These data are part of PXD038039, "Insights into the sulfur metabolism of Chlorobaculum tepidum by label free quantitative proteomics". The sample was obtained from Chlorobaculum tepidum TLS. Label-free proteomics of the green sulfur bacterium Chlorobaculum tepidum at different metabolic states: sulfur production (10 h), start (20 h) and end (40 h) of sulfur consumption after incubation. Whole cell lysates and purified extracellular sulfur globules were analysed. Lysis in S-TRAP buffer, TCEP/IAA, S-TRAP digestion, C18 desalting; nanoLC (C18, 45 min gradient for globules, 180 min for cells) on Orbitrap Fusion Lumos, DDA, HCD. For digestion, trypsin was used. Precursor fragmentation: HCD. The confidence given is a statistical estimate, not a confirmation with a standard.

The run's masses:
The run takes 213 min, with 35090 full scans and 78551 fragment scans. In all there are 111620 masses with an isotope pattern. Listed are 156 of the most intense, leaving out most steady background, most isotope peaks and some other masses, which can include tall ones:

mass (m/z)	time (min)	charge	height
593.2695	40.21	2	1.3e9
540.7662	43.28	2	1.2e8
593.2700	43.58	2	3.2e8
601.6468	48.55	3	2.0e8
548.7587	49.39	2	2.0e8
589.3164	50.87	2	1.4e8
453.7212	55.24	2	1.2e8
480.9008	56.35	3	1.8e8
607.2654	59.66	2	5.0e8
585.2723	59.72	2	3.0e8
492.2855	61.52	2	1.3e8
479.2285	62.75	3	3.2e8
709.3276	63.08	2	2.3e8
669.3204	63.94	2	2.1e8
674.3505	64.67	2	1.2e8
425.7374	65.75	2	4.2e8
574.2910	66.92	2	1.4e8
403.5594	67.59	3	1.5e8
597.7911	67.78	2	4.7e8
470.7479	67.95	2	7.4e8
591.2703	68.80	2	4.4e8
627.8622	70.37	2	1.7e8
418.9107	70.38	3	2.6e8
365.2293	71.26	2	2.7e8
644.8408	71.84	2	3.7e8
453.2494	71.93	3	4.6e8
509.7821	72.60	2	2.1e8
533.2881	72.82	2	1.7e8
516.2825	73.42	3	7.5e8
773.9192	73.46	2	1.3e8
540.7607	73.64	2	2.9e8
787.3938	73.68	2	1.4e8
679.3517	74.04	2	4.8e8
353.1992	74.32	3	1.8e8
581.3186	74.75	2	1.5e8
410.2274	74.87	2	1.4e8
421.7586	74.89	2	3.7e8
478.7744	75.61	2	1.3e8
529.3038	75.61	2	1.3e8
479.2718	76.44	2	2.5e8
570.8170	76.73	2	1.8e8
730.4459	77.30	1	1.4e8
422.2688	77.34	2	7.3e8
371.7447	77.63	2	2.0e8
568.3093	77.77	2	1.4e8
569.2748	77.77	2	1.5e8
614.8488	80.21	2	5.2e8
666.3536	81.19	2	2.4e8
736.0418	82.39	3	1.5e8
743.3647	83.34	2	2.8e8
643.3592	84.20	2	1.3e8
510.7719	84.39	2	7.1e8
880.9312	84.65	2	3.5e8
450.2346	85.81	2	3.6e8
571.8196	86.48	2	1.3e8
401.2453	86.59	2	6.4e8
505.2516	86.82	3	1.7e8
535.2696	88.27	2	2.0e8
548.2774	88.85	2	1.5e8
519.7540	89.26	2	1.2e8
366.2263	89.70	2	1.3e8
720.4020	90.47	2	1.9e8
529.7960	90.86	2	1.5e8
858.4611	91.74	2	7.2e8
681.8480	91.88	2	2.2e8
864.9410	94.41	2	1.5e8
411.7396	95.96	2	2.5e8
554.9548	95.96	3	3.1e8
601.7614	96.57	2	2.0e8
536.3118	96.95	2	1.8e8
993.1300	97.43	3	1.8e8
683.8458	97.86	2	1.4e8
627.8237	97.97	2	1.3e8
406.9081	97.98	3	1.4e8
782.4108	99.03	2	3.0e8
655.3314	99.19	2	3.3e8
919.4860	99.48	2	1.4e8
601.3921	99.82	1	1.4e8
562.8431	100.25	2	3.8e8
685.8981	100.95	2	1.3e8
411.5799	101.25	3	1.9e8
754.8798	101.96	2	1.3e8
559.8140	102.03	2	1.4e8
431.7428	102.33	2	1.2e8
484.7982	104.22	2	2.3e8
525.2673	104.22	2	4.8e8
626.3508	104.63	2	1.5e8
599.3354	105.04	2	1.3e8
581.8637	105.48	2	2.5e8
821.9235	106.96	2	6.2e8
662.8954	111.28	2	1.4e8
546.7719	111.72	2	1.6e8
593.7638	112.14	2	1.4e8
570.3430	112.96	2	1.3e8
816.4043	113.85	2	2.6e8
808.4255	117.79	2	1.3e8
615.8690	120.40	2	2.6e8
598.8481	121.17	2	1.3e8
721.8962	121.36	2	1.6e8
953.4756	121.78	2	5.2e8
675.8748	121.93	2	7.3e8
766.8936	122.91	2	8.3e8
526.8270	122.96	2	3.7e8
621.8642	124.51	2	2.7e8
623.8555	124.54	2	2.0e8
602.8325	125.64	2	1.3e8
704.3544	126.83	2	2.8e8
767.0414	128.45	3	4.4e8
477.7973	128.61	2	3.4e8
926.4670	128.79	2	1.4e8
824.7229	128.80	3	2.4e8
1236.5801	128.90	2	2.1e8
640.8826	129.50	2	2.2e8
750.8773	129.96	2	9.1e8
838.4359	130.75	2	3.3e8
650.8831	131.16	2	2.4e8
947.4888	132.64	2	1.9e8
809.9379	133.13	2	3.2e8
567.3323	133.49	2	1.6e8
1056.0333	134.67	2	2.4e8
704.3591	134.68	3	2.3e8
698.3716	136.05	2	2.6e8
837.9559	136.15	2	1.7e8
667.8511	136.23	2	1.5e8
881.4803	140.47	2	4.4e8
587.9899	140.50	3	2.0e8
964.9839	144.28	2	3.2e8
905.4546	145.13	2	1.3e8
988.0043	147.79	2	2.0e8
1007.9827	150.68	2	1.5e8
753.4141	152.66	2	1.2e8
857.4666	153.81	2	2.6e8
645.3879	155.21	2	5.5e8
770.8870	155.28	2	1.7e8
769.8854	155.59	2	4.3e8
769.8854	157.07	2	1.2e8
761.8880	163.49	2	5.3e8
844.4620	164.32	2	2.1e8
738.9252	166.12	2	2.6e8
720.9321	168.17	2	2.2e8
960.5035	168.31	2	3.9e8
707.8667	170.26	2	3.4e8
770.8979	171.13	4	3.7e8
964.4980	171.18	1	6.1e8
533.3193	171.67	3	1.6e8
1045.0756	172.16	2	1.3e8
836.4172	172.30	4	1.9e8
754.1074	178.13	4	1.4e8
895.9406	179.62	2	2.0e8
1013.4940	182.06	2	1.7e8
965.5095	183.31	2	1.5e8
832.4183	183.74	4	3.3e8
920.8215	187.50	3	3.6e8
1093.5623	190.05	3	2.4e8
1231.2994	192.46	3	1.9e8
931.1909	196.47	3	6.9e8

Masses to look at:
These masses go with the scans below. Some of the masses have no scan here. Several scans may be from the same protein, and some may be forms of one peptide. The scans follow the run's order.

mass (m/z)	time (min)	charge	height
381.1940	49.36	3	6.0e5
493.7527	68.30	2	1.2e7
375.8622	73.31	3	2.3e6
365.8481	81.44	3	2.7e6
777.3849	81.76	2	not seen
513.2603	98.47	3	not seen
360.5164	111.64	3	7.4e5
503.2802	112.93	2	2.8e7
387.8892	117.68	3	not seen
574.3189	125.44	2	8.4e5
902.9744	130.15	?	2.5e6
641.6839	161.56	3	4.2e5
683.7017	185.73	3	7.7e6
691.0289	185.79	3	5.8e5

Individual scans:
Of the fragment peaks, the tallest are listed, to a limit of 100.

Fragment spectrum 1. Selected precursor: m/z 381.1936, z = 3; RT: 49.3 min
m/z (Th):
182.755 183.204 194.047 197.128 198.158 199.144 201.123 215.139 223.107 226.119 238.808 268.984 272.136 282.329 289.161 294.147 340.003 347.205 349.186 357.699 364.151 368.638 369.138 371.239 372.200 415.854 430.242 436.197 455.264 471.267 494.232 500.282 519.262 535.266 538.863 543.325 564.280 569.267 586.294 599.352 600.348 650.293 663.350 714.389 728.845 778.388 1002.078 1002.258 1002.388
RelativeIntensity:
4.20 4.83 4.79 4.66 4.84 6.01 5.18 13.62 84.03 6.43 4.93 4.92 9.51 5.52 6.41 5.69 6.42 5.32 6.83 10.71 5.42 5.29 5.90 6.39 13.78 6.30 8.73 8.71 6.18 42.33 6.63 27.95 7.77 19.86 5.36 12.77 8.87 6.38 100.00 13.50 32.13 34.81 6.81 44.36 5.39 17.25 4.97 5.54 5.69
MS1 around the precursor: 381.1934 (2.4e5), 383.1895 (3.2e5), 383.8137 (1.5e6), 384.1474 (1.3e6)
Best match: ISYKDVM[Oxidation]NR - 0.90
Fragment annotation: 201.123: b2+ | 272.136: y2-NH3+ | 289.161: y2+ | 372.200: y3-CH4SO+ | 436.197: y3+ | 471.267: y4-CH4SO+ | 535.266: y4+ | 586.294: y5-CH4SO+ | 650.293: y5+ | 714.389: y6-CH4SO+ | 778.388: y6+

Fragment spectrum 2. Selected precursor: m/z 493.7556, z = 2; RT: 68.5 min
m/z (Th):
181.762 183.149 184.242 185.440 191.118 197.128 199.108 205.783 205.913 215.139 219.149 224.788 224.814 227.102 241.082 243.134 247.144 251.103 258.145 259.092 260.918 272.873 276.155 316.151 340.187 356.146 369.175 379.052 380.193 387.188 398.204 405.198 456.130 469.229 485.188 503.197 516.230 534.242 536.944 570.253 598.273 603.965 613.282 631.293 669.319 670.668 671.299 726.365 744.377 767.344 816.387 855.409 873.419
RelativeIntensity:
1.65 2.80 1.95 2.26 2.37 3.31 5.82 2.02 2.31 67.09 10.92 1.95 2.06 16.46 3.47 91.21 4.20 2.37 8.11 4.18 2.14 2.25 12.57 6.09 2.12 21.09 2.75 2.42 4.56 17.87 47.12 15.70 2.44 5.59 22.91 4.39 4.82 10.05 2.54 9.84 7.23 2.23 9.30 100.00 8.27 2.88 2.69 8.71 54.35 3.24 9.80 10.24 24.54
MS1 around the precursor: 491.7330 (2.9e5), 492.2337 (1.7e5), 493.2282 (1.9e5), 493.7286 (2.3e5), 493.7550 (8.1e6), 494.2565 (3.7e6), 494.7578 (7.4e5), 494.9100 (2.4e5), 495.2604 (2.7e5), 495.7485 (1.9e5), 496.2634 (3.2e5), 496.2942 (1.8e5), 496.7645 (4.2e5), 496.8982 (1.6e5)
Best match: IELPEEEK - 0.99
Fragment annotation: 199.108: internal PE-CO | 215.139: a2+ | 227.102: internal PE | 241.082: internal EE-H2O | 243.134: b2+ | 258.145: y2-H2O+ | 259.092: internal EE | 276.155: y2+ | 316.151: y5++ | 340.187: internal ELP | 356.146: internal PEE | 387.188: y3-H2O+ | 405.198: y3+ | 469.229: internal ELPE | 485.188: internal PEEE | 516.230: y4-H2O+ | 534.242: y4+ | 613.282: y5-H2O+ | 631.293: y5+ | 726.365: y6-H2O+ | 744.377: y6+ | 855.409: y7-H2O+ | 873.419: y7+

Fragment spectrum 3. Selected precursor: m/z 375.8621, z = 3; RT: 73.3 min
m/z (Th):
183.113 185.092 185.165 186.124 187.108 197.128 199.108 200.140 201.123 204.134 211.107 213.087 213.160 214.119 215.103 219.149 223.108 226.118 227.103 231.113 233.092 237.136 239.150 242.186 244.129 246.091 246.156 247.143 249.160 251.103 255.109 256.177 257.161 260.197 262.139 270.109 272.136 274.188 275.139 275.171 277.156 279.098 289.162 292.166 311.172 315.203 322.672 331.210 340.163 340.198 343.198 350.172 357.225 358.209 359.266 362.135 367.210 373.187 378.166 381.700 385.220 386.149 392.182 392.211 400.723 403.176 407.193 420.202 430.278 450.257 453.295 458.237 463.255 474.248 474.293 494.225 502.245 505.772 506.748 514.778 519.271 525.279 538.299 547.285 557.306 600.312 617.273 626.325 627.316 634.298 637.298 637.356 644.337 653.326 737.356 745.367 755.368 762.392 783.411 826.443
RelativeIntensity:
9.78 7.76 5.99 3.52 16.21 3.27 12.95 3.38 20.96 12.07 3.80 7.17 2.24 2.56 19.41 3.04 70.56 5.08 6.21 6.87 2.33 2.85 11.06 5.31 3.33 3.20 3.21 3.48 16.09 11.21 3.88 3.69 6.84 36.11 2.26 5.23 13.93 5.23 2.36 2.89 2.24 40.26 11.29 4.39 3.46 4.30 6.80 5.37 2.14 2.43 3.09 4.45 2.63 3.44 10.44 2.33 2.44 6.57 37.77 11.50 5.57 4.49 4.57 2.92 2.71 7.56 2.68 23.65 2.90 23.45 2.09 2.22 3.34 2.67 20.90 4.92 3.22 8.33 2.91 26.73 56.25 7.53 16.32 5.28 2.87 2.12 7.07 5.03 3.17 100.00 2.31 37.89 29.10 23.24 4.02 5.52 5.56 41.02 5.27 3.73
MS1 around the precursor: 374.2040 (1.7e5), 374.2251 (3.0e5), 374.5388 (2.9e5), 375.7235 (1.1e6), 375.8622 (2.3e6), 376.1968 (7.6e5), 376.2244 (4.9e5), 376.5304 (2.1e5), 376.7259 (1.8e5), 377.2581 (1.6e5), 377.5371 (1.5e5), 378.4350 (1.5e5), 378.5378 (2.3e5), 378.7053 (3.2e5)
Against scan 1, the neutral mass is about 15.99 Da lighter. Shared peaks include scan 1's b2+ and y2+. Moved by the same mass: scan 1's y3+ to 420.202, y4+ to 519.271, y5+ to 634.298, y6+ to 762.392.
Best match: ISYKDVMNR - 0.99
Fragment annotation: 183.113: b2-H2O+ | 201.123: b2+ | 272.136: y2-NH3+ | 289.162: y2+ | 343.198: internal KDV | 373.187: y6-NH3++ | 381.700: y6++ | 403.176: y3-NH3+ | 407.193: internal YKD | 420.202: y3+ | 494.225: internal SYKD | 502.245: y4-NH3+ | 506.748: y8++ | 519.271: y4+ | 617.273: y5-NH3+ | 634.298: y5+ | 745.367: y6-NH3+ | 762.392: y6+

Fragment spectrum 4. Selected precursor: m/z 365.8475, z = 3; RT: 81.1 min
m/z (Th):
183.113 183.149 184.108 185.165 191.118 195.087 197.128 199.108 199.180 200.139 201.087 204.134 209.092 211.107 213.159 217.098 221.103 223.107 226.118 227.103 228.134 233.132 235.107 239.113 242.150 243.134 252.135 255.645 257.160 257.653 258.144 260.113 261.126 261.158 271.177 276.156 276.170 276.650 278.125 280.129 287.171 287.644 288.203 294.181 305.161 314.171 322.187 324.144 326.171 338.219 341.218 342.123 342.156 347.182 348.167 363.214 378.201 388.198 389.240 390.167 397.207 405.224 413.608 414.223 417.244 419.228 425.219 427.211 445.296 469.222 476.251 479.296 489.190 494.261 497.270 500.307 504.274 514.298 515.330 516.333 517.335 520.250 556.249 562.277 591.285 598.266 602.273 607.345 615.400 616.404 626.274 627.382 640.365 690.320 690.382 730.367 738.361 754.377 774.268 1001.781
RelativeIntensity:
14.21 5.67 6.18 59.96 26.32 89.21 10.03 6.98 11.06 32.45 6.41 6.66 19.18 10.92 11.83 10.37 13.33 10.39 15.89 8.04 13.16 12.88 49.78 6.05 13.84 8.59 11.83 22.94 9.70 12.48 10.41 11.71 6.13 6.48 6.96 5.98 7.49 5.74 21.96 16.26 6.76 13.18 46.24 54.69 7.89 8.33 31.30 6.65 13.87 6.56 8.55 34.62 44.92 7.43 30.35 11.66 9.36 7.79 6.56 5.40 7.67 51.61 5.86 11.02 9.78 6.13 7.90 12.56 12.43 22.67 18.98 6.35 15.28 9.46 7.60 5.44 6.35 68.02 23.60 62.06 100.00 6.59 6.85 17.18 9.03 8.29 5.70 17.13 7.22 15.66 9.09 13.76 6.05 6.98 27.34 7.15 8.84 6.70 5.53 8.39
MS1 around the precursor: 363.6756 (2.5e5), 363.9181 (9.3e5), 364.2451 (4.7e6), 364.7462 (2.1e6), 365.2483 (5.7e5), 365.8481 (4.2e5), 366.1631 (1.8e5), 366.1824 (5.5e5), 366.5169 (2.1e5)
Best match: FGHM[Oxidation]IEAFK - 0.90
Fragment annotation: 183.113: y3++ | 276.170: y2-H2O+ | 294.181: y2+ | 324.144: b3-H2O+ | 342.156: b3+ | 476.251: y4-H2O+ | 489.190: b4+ | 494.261: y4+ | 602.273: b5+ | 607.345: y5+ | 690.382: y6-CH4SO+ | 738.361: b7-CH4SO+ | 754.377: y6+

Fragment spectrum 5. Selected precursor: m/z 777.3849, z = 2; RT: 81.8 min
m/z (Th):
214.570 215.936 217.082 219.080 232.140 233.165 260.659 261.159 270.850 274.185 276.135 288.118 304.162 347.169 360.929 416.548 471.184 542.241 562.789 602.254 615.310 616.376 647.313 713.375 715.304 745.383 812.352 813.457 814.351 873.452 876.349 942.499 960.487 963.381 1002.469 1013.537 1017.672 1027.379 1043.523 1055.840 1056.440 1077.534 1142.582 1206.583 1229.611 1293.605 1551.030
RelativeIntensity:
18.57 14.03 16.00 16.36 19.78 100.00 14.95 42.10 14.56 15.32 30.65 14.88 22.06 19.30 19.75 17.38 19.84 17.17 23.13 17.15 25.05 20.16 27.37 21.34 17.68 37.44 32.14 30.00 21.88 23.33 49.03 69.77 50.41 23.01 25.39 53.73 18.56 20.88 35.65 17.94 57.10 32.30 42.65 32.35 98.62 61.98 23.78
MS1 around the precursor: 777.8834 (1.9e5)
Best match: FLSEAEM[Oxidation]NALKER - 0.90
Fragment annotation: 233.165: a2+ | 261.159: b2+ | 288.118: internal SEA | 304.162: y2+ | 615.310: y11-CH4SO++ | 616.376: y5+ | 647.313: y11++ | 745.383: prec-CH4SO++ | 813.457: y7-CH4SO+ | 942.499: y8-CH4SO+ | 1013.537: y9-CH4SO+ | 1077.534: y9+ | 1142.582: y10-CH4SO+ | 1206.583: y10+ | 1229.611: y11-CH4SO+ | 1293.605: y11+
Probably mixed in: AFGAVM[Oxidation]STGANAGQVR/2 at m/z 776.88, with 274.185: y2+ | 276.135: b3+ | 347.169: b4+ | 873.452: y9+ | 960.487: y10+

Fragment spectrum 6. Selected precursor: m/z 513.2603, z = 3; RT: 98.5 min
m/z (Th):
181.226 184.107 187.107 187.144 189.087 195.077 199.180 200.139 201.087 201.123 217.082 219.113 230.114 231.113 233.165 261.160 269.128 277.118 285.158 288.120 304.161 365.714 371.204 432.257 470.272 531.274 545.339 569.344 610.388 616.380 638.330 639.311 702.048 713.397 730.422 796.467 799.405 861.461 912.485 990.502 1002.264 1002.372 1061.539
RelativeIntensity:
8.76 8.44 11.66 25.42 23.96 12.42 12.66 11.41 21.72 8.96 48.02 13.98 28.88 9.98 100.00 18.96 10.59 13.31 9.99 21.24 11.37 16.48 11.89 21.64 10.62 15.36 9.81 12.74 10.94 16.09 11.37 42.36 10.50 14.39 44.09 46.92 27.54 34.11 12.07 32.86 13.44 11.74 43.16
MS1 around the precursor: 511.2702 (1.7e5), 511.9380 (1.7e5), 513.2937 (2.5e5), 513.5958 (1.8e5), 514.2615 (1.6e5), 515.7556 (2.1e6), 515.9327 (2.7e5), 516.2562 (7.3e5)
Relative to scan 5, the neutral mass is about 16.00 Da lighter. The peaks in common include scan 5's b2+, y2+ and y5+. Shifted by that mass, divided by the ion's charge: scan 5's y9+ to 1061.539, y11++ to 639.311.
Best match: FLSEAEMNALKER - 0.99
Fragment annotation: 189.087: internal SE-CO | 201.087: internal EA | 201.123: internal LS | 217.082: internal SE | 233.165: a2+ | 261.160: b2+ | 288.120: internal SEA | 304.161: y2+ | 365.714: y6++ | 432.257: y3+ | 531.274: y9++ | 545.339: y4+ | 616.380: y5+ | 639.311: y11++ | 713.397: y6-NH3+ | 730.422: y6+ | 861.461: y7+ | 990.502: y8+ | 1061.539: y9+

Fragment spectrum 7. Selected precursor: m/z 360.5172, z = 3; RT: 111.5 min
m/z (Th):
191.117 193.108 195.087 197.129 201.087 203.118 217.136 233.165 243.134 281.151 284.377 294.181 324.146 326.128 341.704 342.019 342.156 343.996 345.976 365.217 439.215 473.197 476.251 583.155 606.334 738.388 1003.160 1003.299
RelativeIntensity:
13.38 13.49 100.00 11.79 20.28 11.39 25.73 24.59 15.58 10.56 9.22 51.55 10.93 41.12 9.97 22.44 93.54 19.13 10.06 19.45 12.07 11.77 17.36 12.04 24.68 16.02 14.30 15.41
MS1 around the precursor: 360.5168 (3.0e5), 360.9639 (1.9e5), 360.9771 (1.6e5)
Against scan 4, this peptide measures about 15.99 Da lighter. Shared peaks include scan 4's b3+ and y2+. Shifted by that mass: that scan's b4+ to 473.197, y6+ to 738.388.
Best match: FGHMIEAFK - 0.98
Fragment annotation: 294.181: y2+ | 324.146: b3-H2O+ | 326.128: internal GHM | 342.156: b3+ | 365.217: y3+ | 439.215: internal GHMI | 473.197: b4+ | 476.251: y4-H2O+ | 738.388: y6+

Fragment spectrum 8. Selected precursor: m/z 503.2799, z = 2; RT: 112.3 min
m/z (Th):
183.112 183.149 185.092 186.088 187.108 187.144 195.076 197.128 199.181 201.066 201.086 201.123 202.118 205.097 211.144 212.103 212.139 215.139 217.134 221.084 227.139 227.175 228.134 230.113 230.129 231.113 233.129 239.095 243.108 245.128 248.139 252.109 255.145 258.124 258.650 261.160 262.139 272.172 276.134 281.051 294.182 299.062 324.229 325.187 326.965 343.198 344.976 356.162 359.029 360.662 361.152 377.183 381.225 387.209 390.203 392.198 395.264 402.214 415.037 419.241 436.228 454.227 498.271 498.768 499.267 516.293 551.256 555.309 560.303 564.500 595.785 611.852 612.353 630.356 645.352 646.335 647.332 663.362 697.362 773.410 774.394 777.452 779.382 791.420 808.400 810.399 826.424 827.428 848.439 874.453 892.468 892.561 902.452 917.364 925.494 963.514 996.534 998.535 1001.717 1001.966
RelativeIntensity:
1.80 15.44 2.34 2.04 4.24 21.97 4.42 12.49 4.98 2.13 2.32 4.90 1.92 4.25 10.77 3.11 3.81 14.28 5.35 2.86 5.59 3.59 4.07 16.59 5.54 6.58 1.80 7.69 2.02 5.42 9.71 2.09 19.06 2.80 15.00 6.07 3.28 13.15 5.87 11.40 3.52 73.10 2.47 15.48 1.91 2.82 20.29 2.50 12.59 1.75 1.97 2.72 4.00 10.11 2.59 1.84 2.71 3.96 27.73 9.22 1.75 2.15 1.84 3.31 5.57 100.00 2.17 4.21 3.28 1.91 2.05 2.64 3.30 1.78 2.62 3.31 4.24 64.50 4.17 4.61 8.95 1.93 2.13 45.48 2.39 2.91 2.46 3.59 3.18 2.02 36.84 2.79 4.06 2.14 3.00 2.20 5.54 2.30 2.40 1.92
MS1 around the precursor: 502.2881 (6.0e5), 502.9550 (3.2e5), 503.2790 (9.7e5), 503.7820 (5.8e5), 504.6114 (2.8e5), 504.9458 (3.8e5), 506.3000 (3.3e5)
Best match: ITQFPFPR - 0.99
Fragment annotation: 187.144: a2+ | 197.128: b2-H2O+ | 202.118: internal TQ-CO | 212.103: internal TQ-H2O | 215.139: b2+ | 217.134: internal FP-CO | 230.113: internal TQ | 245.128: internal FP | 248.139: internal QF-CO | 255.145: y2-NH3+ | 258.650: y4++ | 272.172: y2+ | 276.134: internal QF | 325.187: b3-H2O+ | 343.198: b3+ | 377.183: internal TQF | 392.198: internal FPF | 402.214: y3-NH3+ | 419.241: y3+ | 499.267: y4-NH3+ | 516.293: y4+ | 646.335: y5-NH3+ | 663.362: y5+ | 774.394: y6-NH3+ | 791.420: y6+ | 874.453: y7-H2O+ | 892.468: y7+

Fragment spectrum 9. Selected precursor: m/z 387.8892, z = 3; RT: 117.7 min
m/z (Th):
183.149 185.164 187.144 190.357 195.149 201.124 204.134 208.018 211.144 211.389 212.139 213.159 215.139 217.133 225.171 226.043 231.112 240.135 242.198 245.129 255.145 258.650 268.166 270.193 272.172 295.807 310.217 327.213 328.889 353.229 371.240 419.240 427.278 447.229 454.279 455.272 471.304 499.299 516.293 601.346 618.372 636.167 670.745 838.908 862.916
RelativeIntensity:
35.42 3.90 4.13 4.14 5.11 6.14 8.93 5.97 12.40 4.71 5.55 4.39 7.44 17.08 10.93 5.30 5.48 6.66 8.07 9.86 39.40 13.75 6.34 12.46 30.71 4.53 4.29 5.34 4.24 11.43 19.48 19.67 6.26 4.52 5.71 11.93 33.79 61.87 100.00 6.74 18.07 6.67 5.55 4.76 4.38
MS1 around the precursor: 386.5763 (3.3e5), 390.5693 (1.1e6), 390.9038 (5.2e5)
Against scan 8, this peptide measures about 156.10 Da heavier. The peaks in common include scan 8's y2+, y3+, y4+ and y4++. Shifted by that mass: that scan's b2+ to 371.240 (b3+ here), b3+ to 499.299 (b4+ here).
Best match: RITQFPFPR - 0.99
Fragment annotation: 187.144: internal IT-CO | 215.139: internal IT | 217.133: internal FP-CO | 242.198: a2+ | 245.129: internal FP | 255.145: y2-NH3+ | 258.650: y4++ | 270.193: b2+ | 272.172: y2+ | 353.229: b3-H2O+ | 371.240: b3+ | 419.240: y3+ | 471.304: a4+ | 499.299: b4+ | 516.293: y4+

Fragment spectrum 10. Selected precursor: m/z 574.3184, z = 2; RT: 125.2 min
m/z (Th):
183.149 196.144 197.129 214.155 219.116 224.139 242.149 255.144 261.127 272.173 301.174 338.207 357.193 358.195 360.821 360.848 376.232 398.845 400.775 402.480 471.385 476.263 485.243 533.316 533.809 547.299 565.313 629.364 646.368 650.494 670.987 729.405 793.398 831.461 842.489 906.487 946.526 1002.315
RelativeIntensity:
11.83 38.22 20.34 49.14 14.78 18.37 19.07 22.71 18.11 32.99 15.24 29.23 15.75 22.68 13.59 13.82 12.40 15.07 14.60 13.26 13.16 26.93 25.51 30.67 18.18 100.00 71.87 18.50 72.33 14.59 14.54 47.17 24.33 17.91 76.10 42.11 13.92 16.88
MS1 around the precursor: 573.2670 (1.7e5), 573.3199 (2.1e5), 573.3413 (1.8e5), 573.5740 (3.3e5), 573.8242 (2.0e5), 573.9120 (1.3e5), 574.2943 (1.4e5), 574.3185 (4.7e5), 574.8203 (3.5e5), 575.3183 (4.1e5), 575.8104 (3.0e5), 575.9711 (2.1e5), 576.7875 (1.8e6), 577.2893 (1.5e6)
Best match: QLLM[Oxidation]VAGFPR - 0.99
Fragment annotation: 214.155: a2+ | 224.139: b2-H2O+ | 242.149: b2+ | 255.144: y2-NH3+ | 261.127: internal LM[Oxidation] | 272.173: y2+ | 338.207: b3-NH3+ | 476.263: y4+ | 485.243: b4-NH3+ | 547.299: y5+ | 565.313: prec-H2O++ | 646.368: y6+ | 729.405: b7+ | 793.398: y7+ | 842.489: y8-CH4SO+ | 906.487: y8+

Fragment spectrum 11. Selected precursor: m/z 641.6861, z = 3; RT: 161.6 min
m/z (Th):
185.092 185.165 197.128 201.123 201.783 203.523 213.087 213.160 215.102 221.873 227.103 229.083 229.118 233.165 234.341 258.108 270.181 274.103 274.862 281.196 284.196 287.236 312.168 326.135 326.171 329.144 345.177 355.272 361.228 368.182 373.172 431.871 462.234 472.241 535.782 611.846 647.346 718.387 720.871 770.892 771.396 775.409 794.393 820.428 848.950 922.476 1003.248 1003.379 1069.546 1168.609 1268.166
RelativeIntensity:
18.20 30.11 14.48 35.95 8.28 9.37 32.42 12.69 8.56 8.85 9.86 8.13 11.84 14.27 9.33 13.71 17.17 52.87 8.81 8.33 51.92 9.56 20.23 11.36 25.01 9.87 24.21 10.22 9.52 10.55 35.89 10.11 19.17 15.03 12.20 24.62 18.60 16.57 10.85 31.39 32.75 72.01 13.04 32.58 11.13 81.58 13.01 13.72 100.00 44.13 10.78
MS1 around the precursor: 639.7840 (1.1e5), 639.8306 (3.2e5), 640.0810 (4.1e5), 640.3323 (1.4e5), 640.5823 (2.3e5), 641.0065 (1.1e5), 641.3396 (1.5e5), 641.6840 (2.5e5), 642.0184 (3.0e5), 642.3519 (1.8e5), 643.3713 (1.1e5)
Best match: LGIVTGDVVFFGAGKWEK - 0.99
Fragment annotation: 185.165: internal IV-CO | 201.123: internal VT | 213.160: internal IV | 215.102: internal DV | 270.181: internal GIV | 274.103: internal TGD | 284.196: b3+ | 373.172: internal VTGD | 462.234: y3+ | 647.346: y5+ | 718.387: y6+ | 770.892: y14++ | 771.396: y14++ isotope | 775.409: y7+ | 820.428: y15++ | 922.476: y8+ | 1069.546: y9+ | 1168.609: y10+

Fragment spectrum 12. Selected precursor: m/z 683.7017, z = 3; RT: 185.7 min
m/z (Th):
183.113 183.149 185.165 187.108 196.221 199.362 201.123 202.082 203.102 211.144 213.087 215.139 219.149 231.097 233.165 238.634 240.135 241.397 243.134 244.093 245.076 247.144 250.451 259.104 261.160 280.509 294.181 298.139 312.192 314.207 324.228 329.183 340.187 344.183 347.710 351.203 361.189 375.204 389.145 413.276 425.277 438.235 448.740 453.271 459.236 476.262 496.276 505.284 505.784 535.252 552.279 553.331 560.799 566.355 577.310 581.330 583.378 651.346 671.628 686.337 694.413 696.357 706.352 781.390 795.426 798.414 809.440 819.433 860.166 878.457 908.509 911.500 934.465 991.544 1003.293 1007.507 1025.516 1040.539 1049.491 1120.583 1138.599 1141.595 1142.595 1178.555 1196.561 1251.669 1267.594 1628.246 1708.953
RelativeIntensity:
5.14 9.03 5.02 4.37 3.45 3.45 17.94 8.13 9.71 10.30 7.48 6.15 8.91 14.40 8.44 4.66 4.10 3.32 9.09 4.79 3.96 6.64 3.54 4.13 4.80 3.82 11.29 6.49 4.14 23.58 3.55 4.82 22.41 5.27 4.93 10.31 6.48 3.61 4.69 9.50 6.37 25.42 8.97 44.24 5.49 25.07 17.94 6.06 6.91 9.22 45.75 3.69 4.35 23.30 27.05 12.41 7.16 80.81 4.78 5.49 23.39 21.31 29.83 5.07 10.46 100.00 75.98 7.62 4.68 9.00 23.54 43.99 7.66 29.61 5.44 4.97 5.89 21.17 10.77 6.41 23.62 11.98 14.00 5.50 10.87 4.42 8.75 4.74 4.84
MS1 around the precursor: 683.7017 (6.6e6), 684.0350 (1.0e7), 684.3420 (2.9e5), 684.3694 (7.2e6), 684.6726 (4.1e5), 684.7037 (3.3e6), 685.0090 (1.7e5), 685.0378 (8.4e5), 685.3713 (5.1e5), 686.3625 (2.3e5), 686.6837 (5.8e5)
Best match: IPLEIQDVTELFVNSGFK - 0.98
Fragment annotation: 183.149: a2+ | 202.082: internal NS | 203.102: internal TE-CO | 211.144: b2+ | 213.087: internal TE-H2O | 215.139: internal LE-CO | 219.149: internal FV-CO | 231.097: internal TE | 233.165: internal LF-CO | 243.134: internal LE | 244.093: internal QD | 247.144: internal FV | 259.104: internal NSG | 261.160: internal LF | 294.181: y2+ | 324.228: b3+ | 340.187: internal PLE | 344.183: internal TEL | 351.203: y3+ | 361.189: internal FVN | 425.277: a4+ | 438.235: y4+ | 453.271: b4+ | 535.252: y5-NH3+ | 552.279: y5+ | 566.355: b5+ | 581.330: internal PLEIQ | 651.346: y6+ | 694.413: b6+ | 696.357: internal PLEIQD | 781.390: y7-NH3+ | 798.414: y7+ | 809.440: b7+ | 908.509: b8+ | 911.500: y8+ | 991.544: b9-H2O+ | 1040.539: y9+ | 1120.583: b10-H2O+ | 1138.599: b10+ | 1141.595: y10+ | 1142.595: y10+ isotope
Probably mixed in: SLLVIGSLAFDDIETPFGR/3 at m/z 684.03, with 201.123: b2+ | 314.207: b3+ | 413.276: b4+ | 476.262: y4+ | 577.310: y5+ | 583.378: b6+ | 706.352: y6+ | 819.433: y7+ | 934.465: y8+ | 1049.491: y9+ | 1196.561: y10+ | 1267.594: y11+

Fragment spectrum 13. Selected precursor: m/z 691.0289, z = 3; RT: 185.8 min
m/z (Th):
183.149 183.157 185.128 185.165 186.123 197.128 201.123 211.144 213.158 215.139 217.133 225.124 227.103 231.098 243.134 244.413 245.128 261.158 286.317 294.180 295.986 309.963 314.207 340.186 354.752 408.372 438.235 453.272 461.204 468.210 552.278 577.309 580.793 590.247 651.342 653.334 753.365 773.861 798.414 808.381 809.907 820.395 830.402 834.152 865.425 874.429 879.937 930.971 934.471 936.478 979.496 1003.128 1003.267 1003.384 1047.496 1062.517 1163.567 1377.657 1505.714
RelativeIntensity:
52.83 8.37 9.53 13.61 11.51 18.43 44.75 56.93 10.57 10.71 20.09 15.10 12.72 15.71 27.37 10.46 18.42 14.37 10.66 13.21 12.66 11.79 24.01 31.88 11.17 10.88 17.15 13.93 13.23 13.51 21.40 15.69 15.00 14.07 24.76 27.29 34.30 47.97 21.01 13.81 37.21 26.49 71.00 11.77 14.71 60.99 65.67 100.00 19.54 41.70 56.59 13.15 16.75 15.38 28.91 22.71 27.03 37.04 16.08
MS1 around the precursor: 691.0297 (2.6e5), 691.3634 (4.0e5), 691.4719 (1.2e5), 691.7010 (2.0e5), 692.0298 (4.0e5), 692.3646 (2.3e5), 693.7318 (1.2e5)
Against scan 12, the neutral mass is about 21.98 Da heavier. Shared peaks include that scan's b2+, b4+, y2+, y4+, y5+, y6+ and y7+. Moved by the same mass: that scan's y9+ to 1062.517, y10+ to 1163.567.
Best match: IPLEIQDVTELFVNSGFK with a sodium ion in place of a proton (+21.982 Da) (unlocalised) - 0.90
Fragment annotation: 183.149: a2+ | 201.123: internal VT | 211.144: b2+ | 215.139: internal LE-CO | 225.124: internal LE-H2O | 243.134: internal LE | 261.158: internal LF | 294.180: y2+ | 340.186: internal PLE | 438.235: y4+ | 453.272: b4+ | 552.278: y5+ | 651.342: y6+ | 653.334: y17+++ | 753.365: y13++ | 798.414: y7+ | 809.907: y14++ | 865.425: y15-H2O++ | 874.429: y15++ | 930.971: y16++ | 979.496: y17++ | 1062.517: y9+ | 1163.567: y10+ | 1377.657: y12+ | 1505.714: y13+

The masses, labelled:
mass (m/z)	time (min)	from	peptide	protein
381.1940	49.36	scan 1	ISYKDVM[Oxidation]NR	aspS
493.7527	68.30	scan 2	IELPEEEK	aspS
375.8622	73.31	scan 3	ISYKDVMNR	aspS
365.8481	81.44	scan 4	FGHM[Oxidation]IEAFK	aspS
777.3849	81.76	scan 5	FLSEAEM[Oxidation]NALKER	aspS
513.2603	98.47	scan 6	FLSEAEMNALKER	aspS
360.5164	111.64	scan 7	FGHMIEAFK	aspS
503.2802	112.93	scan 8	ITQFPFPR	aspS
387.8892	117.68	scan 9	RITQFPFPR	aspS
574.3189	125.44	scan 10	QLLM[Oxidation]VAGFPR	aspS
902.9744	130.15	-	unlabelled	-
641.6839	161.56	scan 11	LGIVTGDVVFFGAGKWEK	aspS
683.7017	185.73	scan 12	IPLEIQDVTELFVNSGFK	aspS
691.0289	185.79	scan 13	IPLEIQDVTELFVNSGFK and a sodium ion in place of a proton (+21.982 Da), position not fixed by the fragments	aspS

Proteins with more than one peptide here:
- Scans 1, 2, 3, 4, 5, 6, 7, 8, 9, 10, 11, 12 and 13: 9 peptides of Aspartate--tRNA(Asp/Asn) ligase (aspS, Q8KCT7). These scans cover residues 215-224, 280-297, 307-324, 384-414, 527-535 and 596-603 of its 603 residues.